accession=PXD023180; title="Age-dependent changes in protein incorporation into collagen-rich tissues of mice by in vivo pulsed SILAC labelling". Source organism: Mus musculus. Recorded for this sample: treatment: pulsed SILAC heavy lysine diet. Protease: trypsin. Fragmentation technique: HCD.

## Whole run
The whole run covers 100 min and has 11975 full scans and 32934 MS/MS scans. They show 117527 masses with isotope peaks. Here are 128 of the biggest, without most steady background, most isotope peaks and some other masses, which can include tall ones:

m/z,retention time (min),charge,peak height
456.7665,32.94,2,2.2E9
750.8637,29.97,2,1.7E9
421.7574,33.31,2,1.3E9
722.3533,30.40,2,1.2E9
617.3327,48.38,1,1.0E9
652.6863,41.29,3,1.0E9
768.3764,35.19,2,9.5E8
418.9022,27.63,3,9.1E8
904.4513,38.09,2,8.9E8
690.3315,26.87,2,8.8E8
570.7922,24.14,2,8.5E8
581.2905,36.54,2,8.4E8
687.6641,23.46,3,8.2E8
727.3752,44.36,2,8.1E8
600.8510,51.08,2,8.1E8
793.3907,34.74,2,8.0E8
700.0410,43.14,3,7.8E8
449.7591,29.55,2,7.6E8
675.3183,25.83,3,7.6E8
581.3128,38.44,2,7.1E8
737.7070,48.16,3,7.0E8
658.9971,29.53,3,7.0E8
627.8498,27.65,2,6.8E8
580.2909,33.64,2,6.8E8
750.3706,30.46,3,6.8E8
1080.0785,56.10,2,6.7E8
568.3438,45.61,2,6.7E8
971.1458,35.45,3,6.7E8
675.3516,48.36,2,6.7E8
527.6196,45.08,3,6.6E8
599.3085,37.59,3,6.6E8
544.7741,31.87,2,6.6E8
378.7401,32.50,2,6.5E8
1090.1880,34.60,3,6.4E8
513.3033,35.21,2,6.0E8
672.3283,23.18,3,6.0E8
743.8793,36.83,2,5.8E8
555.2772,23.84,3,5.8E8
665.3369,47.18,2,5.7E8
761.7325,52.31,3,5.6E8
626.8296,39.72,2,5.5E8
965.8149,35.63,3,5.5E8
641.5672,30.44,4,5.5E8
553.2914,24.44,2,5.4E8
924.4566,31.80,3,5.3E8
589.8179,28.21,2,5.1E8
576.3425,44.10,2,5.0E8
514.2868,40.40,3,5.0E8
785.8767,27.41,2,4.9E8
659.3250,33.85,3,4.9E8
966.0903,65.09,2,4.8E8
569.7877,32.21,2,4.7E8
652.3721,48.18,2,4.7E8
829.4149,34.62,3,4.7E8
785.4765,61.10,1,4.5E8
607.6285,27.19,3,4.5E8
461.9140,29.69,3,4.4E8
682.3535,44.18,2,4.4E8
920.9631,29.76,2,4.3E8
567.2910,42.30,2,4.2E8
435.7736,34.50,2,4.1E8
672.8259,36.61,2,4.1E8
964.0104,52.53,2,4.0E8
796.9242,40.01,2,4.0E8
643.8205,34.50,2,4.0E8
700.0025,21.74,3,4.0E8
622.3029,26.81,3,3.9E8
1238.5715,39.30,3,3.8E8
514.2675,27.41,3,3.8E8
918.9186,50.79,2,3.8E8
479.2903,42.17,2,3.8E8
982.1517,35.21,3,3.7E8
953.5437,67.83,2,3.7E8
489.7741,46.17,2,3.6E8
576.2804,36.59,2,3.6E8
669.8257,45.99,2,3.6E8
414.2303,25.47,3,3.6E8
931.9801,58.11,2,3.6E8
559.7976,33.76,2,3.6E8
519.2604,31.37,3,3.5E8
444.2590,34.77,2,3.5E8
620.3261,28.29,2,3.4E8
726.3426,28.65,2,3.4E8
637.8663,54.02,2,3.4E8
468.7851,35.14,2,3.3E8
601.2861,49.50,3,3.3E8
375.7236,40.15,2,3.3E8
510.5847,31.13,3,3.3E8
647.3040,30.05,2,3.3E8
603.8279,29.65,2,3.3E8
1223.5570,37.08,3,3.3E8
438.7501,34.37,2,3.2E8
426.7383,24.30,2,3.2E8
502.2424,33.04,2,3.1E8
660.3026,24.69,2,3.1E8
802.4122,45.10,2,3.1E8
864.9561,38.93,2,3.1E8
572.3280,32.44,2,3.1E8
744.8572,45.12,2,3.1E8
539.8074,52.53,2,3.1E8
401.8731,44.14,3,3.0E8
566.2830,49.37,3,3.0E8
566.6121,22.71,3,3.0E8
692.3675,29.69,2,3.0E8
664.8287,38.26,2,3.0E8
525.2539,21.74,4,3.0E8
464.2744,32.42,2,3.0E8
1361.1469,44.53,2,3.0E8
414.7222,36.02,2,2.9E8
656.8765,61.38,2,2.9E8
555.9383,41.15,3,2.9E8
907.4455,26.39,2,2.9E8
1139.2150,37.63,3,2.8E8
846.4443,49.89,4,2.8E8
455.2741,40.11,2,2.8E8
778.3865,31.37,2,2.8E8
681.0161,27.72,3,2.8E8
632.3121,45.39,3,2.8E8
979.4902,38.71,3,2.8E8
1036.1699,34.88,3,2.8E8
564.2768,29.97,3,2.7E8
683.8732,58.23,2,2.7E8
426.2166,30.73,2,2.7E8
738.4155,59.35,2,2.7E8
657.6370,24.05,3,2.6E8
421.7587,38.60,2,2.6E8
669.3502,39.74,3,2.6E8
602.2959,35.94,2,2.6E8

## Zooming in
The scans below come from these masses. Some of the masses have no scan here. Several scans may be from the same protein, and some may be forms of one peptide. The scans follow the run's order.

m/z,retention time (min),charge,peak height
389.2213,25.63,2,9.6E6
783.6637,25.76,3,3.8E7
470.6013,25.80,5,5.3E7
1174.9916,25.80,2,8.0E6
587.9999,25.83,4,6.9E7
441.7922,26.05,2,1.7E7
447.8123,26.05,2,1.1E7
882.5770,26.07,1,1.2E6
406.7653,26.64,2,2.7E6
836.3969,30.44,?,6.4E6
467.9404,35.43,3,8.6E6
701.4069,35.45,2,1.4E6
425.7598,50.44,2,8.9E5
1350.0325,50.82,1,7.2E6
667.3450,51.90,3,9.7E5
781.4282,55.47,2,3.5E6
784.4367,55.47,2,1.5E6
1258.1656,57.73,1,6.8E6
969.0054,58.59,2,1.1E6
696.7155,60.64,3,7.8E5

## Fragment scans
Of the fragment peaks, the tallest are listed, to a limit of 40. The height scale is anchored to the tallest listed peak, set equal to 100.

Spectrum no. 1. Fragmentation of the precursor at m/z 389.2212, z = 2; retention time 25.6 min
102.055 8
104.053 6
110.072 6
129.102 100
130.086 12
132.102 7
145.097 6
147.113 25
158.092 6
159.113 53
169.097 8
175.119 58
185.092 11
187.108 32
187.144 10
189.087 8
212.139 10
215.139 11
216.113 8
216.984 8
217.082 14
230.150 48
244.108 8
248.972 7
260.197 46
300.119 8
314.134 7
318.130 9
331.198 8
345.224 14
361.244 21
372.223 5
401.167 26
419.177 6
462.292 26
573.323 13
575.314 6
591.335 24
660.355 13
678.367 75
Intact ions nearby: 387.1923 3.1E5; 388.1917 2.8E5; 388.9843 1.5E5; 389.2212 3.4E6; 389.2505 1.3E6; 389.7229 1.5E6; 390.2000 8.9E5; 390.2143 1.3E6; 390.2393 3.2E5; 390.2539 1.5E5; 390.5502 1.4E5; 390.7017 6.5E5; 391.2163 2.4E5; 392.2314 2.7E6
Annotation:
ion	m/z
y1+ +L	132.10
y2+ +K	260.20
y3+ +T	361.24
y4+ +T	462.29
y5+ +E	591.34
y6+ +S	678.37
b2+ +VS	187.11
y5-H2O+	573.32
y6-H2O+	660.36
b2-H2O+	169.10
a2+	159.11
internal-SE-CO	189.09
internal-TK-H2O	212.14
internal-SE	217.08
internal-TK	230.15
internal-SET-H2O	300.12
internal-SET	318.13
internal-TTK	331.20
internal-SETT	419.18
E immonium	102.06
Candidate sequences:
#1 VSETTKL | confident, 99%
From: Chondroadherin (Chad, O55226)

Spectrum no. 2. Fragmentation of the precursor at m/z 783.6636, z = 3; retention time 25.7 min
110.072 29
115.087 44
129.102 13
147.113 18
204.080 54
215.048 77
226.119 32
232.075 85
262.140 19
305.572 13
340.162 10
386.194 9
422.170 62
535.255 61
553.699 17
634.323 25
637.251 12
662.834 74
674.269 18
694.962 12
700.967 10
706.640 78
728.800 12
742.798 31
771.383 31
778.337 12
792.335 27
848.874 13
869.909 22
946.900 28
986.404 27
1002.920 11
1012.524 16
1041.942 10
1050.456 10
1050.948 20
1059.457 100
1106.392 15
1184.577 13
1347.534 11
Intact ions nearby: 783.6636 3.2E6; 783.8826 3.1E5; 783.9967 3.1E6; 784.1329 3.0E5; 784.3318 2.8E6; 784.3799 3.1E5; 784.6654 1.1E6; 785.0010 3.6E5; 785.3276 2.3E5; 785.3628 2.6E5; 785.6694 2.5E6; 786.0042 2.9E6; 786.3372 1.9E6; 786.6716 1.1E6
Annotation:
ion	m/z
y1+ +K	147.11
y2+ +D	262.14
y3+ +C[Carbamidomethyl]	422.17
y4+ +I	535.26
y5+ +V	634.32
y6+ +H	771.38
y6++	386.19
y8+ +LQ	1012.52
y10+ +GD	1184.58
y15++	946.90
y17++ +PQ	1059.46
y17+++	706.64
b2+ +AC[Carbamidomethyl]	232.08
y1-H2O+	129.10
y17-H2O++	1050.46
y17-NH3++	1050.95
a2+	204.08
internal-PQ	226.12
internal-PQN	340.16
internal-PQNC[Carbamidomethyl]H	637.25
H immonium	110.07
Candidate sequences:
#1 AC[Carbamidomethyl]PQNC[Carbamidomethyl]HC[Carbamidomethyl]HGDLQHVIC[Carbamidomethyl]DK | confident, 99%
From: Chondroadherin (Chad, O55226)

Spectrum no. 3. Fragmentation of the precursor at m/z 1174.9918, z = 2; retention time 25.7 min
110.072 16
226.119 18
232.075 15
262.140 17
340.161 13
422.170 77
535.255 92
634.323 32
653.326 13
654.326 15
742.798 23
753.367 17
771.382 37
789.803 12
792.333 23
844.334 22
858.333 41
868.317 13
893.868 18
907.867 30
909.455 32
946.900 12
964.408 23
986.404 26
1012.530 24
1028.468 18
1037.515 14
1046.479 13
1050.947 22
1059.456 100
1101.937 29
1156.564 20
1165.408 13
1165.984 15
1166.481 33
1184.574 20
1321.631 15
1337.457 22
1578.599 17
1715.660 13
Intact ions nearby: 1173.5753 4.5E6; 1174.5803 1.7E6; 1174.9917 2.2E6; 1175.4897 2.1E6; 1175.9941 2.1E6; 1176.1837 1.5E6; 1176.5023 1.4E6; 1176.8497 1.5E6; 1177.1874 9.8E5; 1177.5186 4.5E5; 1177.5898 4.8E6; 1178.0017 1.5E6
Same neutral mass as scan 2, in a different charge state and at about the same time. Shared peaks include scan 2's y3+, y4+, y5+, y6+, y8+, y10+, y15++ and y17++.
Annotation:
ion	m/z
y2+ +DK	262.14
y3+ +C[Carbamidomethyl]	422.17
y4+ +I	535.26
y5+ +V	634.32
y6+ +H	771.38
y8+ +LQ	1012.53
y10+ +GD	1184.57
y11+ +H	1321.63
y15++	946.90
y17++ +PQ	1059.46
b2+ +AC[Carbamidomethyl]	232.08
b7+	868.32
b9+ +C[Carbamidomethyl]H	1165.41
b11+ +GD	1337.46
b13+ +LQ	1578.60
b13++	789.80
b14+ +H	1715.66
b14++	858.33
b15++ +V	907.87
b16++ +I	964.41
b18++ +C[Carbamidomethyl]D	1101.94
y6-H2O+	753.37
y17-NH3++	1050.95
precursor-H2O++	1165.98
precursor-NH3++	1166.48
internal-PQ	226.12
internal-PQN	340.16
H immonium	110.07
Candidate sequences:
#1 AC[Carbamidomethyl]PQNC[Carbamidomethyl]HC[Carbamidomethyl]HGDLQHVIC[Carbamidomethyl]DK | confident, 99%
From: Chondroadherin (Chad, O55226)

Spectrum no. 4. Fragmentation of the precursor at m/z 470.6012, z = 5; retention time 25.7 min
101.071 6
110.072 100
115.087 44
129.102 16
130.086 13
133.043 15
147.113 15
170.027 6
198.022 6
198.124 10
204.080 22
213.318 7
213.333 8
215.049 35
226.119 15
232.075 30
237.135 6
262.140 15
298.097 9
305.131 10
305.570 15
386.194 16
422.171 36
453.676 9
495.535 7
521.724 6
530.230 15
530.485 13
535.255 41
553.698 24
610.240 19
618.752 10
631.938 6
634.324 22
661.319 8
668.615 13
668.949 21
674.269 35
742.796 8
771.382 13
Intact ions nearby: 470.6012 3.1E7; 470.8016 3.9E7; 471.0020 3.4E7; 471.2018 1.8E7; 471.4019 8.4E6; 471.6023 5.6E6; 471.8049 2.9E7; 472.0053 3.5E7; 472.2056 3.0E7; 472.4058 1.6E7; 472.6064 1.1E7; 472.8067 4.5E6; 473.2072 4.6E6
The same neutral mass as scan 3, in a different charge state and at about the same time. Recurring here: scan 3's b2+, y2+, y3+, y4+, y5+ and y6+.
Annotation:
ion	m/z
y1+ +K	147.11
y2+ +D	262.14
y3+ +C[Carbamidomethyl]	422.17
y4+ +I	535.26
y5+ +V	634.32
y6+ +H	771.38
y6++	386.19
y11++	661.32
b2+ +AC[Carbamidomethyl]	232.08
y1-H2O+	129.10
y1-NH3+	130.09
a2+	204.08
internal-PQ-CO	198.12
internal-PQ	226.12
internal-HV	237.14
internal-C[Carbamidomethyl]H	298.10
Q immonium	101.07
H immonium	110.07
C(cam) immonium	133.04
Candidate sequences:
#1 AC[Carbamidomethyl]PQNC[Carbamidomethyl]HC[Carbamidomethyl]HGDLQHVIC[Carbamidomethyl]DK | fairly confident, 90%
From: Chondroadherin (Chad, O55226)

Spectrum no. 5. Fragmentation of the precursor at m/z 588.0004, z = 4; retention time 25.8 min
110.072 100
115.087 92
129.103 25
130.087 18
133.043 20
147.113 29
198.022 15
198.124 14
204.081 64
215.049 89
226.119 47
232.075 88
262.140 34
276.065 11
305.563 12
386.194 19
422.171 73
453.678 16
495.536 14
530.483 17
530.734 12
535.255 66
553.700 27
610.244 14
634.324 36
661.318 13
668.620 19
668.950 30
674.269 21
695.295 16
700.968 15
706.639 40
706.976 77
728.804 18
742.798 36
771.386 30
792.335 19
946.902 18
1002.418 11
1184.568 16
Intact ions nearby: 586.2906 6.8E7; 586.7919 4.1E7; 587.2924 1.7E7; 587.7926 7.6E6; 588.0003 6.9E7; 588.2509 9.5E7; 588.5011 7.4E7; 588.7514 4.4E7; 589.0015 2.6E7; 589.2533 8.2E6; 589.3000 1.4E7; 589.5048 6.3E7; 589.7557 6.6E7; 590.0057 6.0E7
Same neutral mass as scan 4, in a different charge state and at about the same time. Shared peaks include scan 4's y1+, y2+, y3+, y4+, y5+, y6+, y6++ and y11++.
Annotation:
ion	m/z
y1+ +K	147.11
y2+ +D	262.14
y3+ +C[Carbamidomethyl]	422.17
y4+ +I	535.26
y5+ +V	634.32
y6+ +H	771.39
y6++	386.19
y10+	1184.57
y11++ +H	661.32
y15++	946.90
y17+++ +PQ	706.64
b2+ +AC[Carbamidomethyl]	232.08
y1-H2O+	129.10
y1-NH3+	130.09
y16-NH3++	1002.42
a2+	204.08
internal-PQ-CO	198.12
internal-PQ	226.12
internal-C[Carbamidomethyl]D	276.07
H immonium	110.07
C(cam) immonium	133.04
y17+++ isotope	706.98
Candidate sequences:
#1 AC[Carbamidomethyl]PQNC[Carbamidomethyl]HC[Carbamidomethyl]HGDLQHVIC[Carbamidomethyl]DK | confident, 99%
From: Chondroadherin (Chad, O55226)

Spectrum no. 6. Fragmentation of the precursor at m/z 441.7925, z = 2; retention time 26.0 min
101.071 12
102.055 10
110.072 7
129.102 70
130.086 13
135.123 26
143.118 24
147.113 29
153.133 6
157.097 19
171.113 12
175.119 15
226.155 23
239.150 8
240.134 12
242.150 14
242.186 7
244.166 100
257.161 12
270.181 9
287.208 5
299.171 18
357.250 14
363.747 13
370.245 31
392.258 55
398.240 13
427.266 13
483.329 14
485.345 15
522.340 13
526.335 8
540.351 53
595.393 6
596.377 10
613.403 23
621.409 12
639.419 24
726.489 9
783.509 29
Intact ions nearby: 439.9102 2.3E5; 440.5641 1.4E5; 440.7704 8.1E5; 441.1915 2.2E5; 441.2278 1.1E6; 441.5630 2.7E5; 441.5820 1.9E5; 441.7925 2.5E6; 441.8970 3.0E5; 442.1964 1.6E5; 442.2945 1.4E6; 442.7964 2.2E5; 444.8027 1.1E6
Annotation:
ion	m/z
y1+ +K	147.11
y2+ +P	244.17
y3+ +I	357.25
y4+ +K	485.35
y5+ +Q	613.40
y6+ +L	726.49
y6++	363.75
y7+ +G	783.51
y7++	392.26
b2+ +VG	157.10
b3+ +L	270.18
b4+ +Q	398.24
b5+ +K	526.34
b6+ +I	639.42
y1-NH3+	130.09
y2-H2O+	226.16
y5-NH3+	596.38
b6-H2O+	621.41
a2+	129.10
a3+	242.19
a4+	370.25
internal-GL-CO	143.12
internal-GL	171.11
internal-LQ	242.15
internal-QK	257.16
internal-GLQ	299.17
internal-GLQK	427.27
internal-LQKI	483.33
Q immonium	101.07
Candidate sequences:
#1 VGLQKIPK | confident, 99%
From: Chondroadherin (Chad, O55226)

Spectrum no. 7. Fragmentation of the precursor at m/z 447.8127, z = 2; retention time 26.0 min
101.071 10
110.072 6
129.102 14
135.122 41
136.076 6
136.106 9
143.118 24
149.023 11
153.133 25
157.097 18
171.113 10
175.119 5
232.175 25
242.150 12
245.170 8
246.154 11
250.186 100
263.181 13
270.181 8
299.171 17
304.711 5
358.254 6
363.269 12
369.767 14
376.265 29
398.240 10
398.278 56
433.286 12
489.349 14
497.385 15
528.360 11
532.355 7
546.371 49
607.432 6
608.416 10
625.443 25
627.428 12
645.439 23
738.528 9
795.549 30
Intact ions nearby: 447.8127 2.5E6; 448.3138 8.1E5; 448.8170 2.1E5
Compared with scan 6, this peptide measures about 12.04 Da heavier. Recurring here: that scan's b2+, b3+ and b4+. Moved by the same mass, divided by the ion's charge: that scan's y4+ to 497.39, y5+ to 625.44, y6+ to 738.53, y6++ to 369.77, y7+ to 795.55.
Annotation:
ion	m/z
y1+ +K[Label:13C(6)]	153.13
y2+ +P	250.19
y3+ +I	363.27
y4+ +K[Label:13C(6)]	497.39
y5+ +Q	625.44
y6+ +L	738.53
y6++	369.77
y7+ +G	795.55
y7++	398.28
b2+ +VG	157.10
b3+ +L	270.18
b4+ +Q	398.24
b5+ +K[Label:13C(6)]	532.36
b6+ +I	645.44
y1-H2O+	135.12
y1-NH3+	136.11
y2-H2O+	232.18
y5-NH3+	608.42
y5-NH3++	304.71
b6-H2O+	627.43
a2+	129.10
internal-GL-CO	143.12
internal-GL	171.11
internal-LQ	242.15
internal-QK[Label:13C(6)]	263.18
internal-GLQ	299.17
internal-LQK[Label:13C(6)]	376.27
internal-GLQK[Label:13C(6)]	433.29
internal-LQK[Label:13C(6)]I	489.35
Q immonium	101.07
Candidate sequences:
#1 VGLQK[Label:13C(6)]IPK[Label:13C(6)] | confident, 99%
From: Chondroadherin (Chad, O55226)

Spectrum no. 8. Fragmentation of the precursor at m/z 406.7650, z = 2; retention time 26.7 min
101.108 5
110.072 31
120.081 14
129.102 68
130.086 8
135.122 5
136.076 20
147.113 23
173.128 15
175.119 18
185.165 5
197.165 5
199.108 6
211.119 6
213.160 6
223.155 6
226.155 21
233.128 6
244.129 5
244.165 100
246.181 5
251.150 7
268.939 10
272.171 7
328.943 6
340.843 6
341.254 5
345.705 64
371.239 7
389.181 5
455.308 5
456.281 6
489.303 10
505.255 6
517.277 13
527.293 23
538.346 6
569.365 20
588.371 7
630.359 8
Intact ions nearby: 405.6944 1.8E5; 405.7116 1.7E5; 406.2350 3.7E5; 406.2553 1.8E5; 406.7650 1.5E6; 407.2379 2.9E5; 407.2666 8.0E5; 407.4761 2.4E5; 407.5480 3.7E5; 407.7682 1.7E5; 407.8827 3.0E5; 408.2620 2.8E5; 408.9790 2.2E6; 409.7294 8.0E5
Annotation:
ion	m/z
y1+ +K	147.11
y2+ +P	244.17
b3+ +KVL	341.25
b5+ +LD	569.37
y1-H2O+	129.10
y1-NH3+	130.09
y2-H2O+	226.16
a1+	101.11
Candidate sequences:
#1 KVLLDPK | fairly confident, 90%
From: Centrosomal protein 192 (Cep192, E9Q4Y4)

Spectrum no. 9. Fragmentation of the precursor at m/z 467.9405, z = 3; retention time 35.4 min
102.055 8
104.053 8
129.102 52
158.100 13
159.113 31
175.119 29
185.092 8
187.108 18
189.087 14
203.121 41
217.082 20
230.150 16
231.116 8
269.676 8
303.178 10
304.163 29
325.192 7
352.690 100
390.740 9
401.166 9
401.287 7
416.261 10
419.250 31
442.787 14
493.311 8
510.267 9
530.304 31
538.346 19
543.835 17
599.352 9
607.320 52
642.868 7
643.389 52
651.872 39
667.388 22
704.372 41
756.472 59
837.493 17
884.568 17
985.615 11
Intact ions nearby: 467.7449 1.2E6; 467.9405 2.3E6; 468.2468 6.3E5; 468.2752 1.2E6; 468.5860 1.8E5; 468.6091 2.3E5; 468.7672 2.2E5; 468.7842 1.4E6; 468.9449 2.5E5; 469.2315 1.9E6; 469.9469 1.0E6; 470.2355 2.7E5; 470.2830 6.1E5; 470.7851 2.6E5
Against scan 1, this peptide measures about 624.37 Da heavier. Shared peaks include that scan's b2+. Shifted by that mass: scan 1's y1+ to 756.47 (y6+ here), y2+ to 884.57 (y7+ here), y3+ to 985.62 (y8+ here).
Annotation:
ion	m/z
y1+ +R	175.12
y2+ +Q	303.18
y3+ +L	416.26
y4+ +N	530.30
y5+ +L	643.39
y6+ +L	756.47
y7+ +K	884.57
y7++	442.79
y8+ +T	985.62
y8++	493.31
y9++ +T	543.84
y11++ +SE	651.87
b2+ +VS	187.11
y10-H2O++	599.35
y11-H2O++	642.87
a2+	159.11
internal-SE-CO	189.09
internal-SE	217.08
internal-TK	230.15
E immonium	102.06
Candidate sequences:
#1 VSETTKLLNLQR | confident, 99%
From: Chondroadherin (Chad, O55226)
Probably mixed in: VGIEHLLR, charge 2, m/z 468.79; its peaks: y3+ 401.29, y4+ 538.35, y5+ 667.39, y7+ 837.49

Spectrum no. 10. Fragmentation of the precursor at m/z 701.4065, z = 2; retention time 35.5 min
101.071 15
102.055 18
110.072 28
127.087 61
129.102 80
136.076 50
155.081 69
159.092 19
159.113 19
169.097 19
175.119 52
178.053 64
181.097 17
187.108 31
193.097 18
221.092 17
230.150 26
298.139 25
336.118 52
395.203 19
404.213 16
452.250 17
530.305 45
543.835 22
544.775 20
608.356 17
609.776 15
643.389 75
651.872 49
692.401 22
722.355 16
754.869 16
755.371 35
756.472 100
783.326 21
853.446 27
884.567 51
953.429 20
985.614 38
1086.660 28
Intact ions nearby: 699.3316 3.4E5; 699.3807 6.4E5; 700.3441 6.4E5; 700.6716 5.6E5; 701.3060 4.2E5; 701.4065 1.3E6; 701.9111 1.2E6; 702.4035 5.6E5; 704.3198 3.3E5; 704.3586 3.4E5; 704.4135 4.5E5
Same neutral mass as scan 9, at another charge and at about the same time. Shared peaks include scan 9's y1+, y4+, y5+, y6+, y7+, y8+, y9++ and y11++.
Annotation:
ion	m/z
y1+ +R	175.12
y4+ +NLQ	530.31
y5+ +L	643.39
y6+ +L	756.47
y7+ +K	884.57
y8+ +T	985.61
y9+ +T	1086.66
y9++	543.84
y10++ +E	608.36
y11++ +S	651.87
b2+ +VS	187.11
b2-H2O+	169.10
b3-H2O+	298.14
a2+	159.11
precursor-H2O++	692.40
internal-TK	230.15
Q immonium	101.07
E immonium	102.06
Candidate sequences:
#1 VSETTKLLNLQR | confident, 99%
From: Chondroadherin (Chad, O55226)

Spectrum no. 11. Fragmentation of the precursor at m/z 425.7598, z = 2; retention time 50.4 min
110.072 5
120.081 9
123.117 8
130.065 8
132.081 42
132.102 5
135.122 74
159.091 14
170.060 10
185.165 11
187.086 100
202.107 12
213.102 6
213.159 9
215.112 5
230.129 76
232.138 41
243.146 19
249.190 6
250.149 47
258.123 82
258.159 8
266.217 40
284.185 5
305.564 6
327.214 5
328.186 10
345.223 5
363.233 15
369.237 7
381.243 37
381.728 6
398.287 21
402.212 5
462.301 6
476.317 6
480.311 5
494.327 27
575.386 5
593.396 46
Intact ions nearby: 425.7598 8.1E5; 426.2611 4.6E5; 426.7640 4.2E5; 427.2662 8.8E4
Annotation:
ion	m/z
y3+ +LDK[Label:13C(6)]	381.24
y4+ +I	494.33
y1-H2O+	135.12
y2-H2O+	250.15
y3-H2O+	363.23
y4-H2O+	476.32
W immonium	159.09
Candidate sequences:
#1 WLGILDK[Label:13C(6)] | tentative, 45%
From: Dynein axonemal heavy chain 17 (Dnah17, Q69Z23), if the peptide is right

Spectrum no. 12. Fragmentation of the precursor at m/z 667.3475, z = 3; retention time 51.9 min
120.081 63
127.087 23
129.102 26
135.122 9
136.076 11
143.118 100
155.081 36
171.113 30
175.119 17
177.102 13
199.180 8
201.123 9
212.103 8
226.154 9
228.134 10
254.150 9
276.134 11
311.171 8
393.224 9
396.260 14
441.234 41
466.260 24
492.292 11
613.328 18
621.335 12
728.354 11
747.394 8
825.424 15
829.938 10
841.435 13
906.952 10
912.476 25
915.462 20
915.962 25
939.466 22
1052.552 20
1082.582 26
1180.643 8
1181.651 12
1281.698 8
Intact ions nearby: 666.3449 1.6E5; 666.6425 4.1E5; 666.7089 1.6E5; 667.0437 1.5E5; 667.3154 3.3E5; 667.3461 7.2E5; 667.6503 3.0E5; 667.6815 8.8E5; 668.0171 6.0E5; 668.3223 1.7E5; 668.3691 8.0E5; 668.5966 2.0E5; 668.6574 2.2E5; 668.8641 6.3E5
Annotation:
ion	m/z
y1+ +R	175.12
y3+ +FA	393.22
y4+ +V	492.29
y5+ +E	621.34
y5++	311.17
y7+ +GF	825.42
y8+ +N	939.47
y9+ +L	1052.55
y10+ +K	1180.64
y11+ +T	1281.70
y16++	915.46
b2+ +AV	171.11
b3+ +G	228.13
y13-NH3++	747.39
y16-NH3++	906.95
a2+	143.12
internal-FQ	276.13
F immonium	120.08
y16++ isotope	915.96
Candidate sequences:
#1 AVGDFQTTKLNGFEVFAR | confident, 99%
From: Integrin alpha-V (Itgav, P43406)

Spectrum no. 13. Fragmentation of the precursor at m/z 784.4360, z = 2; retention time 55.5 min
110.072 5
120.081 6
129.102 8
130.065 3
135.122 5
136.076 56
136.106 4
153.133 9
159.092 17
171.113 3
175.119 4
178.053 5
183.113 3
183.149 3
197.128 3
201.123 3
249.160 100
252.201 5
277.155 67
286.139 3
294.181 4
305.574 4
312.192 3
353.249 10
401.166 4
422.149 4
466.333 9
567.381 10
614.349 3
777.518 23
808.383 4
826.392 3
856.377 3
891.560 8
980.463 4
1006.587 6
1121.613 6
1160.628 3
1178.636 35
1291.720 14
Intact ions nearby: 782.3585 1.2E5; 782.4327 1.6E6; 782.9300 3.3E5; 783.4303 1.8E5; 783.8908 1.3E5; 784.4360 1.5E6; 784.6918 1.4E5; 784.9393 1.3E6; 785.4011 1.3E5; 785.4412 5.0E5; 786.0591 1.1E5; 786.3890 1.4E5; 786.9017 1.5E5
Annotation:
ion	m/z
y1+ +K[Label:13C(6)]	153.13
y2+ +V	252.20
y3+ +T	353.25
y4+ +L	466.33
y5+ +T	567.38
y7+ +PL	777.52
y8+ +N	891.56
y9+ +D	1006.59
y10+ +D	1121.61
y11+ +G	1178.64
y12+ +I	1291.72
b2+ +IY	277.16
y1-H2O+	135.12
y1-NH3+	136.11
y11-H2O+	1160.63
a2+	249.16
internal-IG	171.11
internal-TV-H2O	183.11
internal-TV	201.12
internal-IGD	286.14
internal-PLT-H2O	294.18
internal-PLT	312.19
internal-IGDD	401.17
Y immonium	136.08
Candidate sequences:
#1 IYIGDDNPLTLTVK[Label:13C(6)] | confident, 99%
From: Integrin alpha-V (Itgav, P43406)

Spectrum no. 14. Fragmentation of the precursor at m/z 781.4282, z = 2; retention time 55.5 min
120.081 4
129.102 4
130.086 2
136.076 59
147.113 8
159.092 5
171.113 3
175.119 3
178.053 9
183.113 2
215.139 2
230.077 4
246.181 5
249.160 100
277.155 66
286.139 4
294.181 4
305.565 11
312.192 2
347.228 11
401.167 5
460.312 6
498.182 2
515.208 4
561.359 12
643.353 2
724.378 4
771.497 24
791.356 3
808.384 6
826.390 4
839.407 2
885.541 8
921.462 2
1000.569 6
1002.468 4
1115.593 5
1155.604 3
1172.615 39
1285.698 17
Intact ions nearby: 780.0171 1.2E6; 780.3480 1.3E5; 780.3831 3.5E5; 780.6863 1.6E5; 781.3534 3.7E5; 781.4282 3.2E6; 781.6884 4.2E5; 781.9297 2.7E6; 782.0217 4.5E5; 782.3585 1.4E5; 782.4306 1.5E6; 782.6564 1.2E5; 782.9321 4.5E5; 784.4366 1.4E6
Relative to scan 13, the neutral mass is about 6.02 Da lighter. Shared peaks include that scan's b2+. Moved by the same mass: scan 13's y1+ to 147.11, y2+ to 246.18, y3+ to 347.23, y4+ to 460.31, y5+ to 561.36.
Annotation:
ion	m/z
y1+ +K	147.11
y2+ +V	246.18
y3+ +T	347.23
y4+ +L	460.31
y5+ +T	561.36
y7+ +PL	771.50
y8+ +N	885.54
y9+ +D	1000.57
y10+ +D	1115.59
y11+ +G	1172.62
y12+ +I	1285.70
y12++	643.35
b2+ +IY	277.16
b7+	791.36
y1-H2O+	129.10
y1-NH3+	130.09
a2+	249.16
internal-IG	171.11
internal-LT	215.14
internal-DN	230.08
internal-IGD	286.14
internal-PLT-H2O	294.18
internal-PLT	312.19
internal-IGDD	401.17
Y immonium	136.08
Candidate sequences:
#1 IYIGDDNPLTLTVK | confident, 99%
From: Integrin alpha-V (Itgav, P43406)

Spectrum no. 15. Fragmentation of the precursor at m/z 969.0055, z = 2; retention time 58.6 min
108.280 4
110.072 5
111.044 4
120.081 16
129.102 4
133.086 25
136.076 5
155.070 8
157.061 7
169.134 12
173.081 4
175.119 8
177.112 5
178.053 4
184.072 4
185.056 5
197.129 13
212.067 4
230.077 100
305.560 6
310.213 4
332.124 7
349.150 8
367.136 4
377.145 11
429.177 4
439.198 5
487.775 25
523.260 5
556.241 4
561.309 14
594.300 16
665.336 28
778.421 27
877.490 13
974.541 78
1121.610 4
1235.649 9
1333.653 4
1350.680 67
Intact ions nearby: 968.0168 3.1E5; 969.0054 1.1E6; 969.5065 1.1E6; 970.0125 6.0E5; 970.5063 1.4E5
Annotation: none
Candidate sequences: none found

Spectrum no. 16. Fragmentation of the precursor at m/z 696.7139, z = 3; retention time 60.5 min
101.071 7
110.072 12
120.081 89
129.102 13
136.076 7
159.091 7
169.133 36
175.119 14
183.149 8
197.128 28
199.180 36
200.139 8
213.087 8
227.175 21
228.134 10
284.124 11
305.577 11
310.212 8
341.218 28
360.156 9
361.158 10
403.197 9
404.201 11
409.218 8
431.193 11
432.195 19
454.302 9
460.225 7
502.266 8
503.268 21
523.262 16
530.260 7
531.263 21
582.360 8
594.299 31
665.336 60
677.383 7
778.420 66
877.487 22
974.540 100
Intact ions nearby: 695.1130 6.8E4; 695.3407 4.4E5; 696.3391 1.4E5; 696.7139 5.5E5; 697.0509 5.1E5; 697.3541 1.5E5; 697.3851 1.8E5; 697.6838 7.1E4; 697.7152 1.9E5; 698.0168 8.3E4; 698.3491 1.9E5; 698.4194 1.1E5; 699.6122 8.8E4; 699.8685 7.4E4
Annotation:
ion	m/z
y1+ +R	175.12
y3+ +SF	409.22
y4+ +N	523.26
y5+ +A	594.30
y6+ +A	665.34
y7+ +L	778.42
y8+ +V	877.49
y9+ +P	974.54
b2+ +LL	227.18
b3+ +N	341.22
b4+ +L	454.30
b5+ +Q	582.36
a2+	199.18
internal-PV-CO	169.13
internal-PV	197.13
internal-LN-CO	200.14
internal-LN	228.13
internal-PVL	310.21
Q immonium	101.07
F immonium	120.08
Candidate sequences:
#1 LLNLQR[Deamidated]NNFPVLAANSFR | confident, 99%
From: Chondroadherin (Chad, O55226)

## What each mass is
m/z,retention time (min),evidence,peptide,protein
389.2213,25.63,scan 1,VSETTKL,Chad
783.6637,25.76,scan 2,AC[Carbamidomethyl]PQNC[Carbamidomethyl]HC[Carbamidomethyl]HGDLQHVIC[Carbamidomethyl]DK,Chad
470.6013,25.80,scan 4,AC[Carbamidomethyl]PQNC[Carbamidomethyl]HC[Carbamidomethyl]HGDLQHVIC[Carbamidomethyl]DK,Chad
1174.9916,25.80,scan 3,AC[Carbamidomethyl]PQNC[Carbamidomethyl]HC[Carbamidomethyl]HGDLQHVIC[Carbamidomethyl]DK,Chad
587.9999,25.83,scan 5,AC[Carbamidomethyl]PQNC[Carbamidomethyl]HC[Carbamidomethyl]HGDLQHVIC[Carbamidomethyl]DK,Chad
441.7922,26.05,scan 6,VGLQKIPK,Chad
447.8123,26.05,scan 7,VGLQK[Label:13C(6)]IPK[Label:13C(6)],Chad
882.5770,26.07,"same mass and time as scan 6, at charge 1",VGLQKIPK,Chad
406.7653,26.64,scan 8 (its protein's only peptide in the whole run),KVLLDPK,Cep192 (rests on one peptide)
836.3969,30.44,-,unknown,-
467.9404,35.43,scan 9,VSETTKLLNLQR,Chad
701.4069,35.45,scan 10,VSETTKLLNLQR,Chad
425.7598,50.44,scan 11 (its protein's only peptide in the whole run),WLGILDK[Label:13C(6)] (only a guess),"Dnah17, if the peptide is right (rests on one peptide)"
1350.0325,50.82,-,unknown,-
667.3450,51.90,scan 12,AVGDFQTTKLNGFEVFAR,Itgav
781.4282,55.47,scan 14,IYIGDDNPLTLTVK,Itgav
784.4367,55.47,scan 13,IYIGDDNPLTLTVK[Label:13C(6)],Itgav
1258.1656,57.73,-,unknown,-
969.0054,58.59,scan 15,unknown,-
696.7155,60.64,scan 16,LLNLQR[Deamidated]NNFPVLAANSFR,Chad

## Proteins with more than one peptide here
- Scans 1, 2, 3, 4, 5, 6, 7, 9, 10 and 16: 5 peptides of Chondroadherin (Chad, O55226). These scans cover residues 21-71 of its 358 residues.
- Scans 12, 13 and 14: 2 peptides of Integrin alpha-V (Itgav, P43406). These scans cover residues 352-369 and 647-660 of its 1044 residues.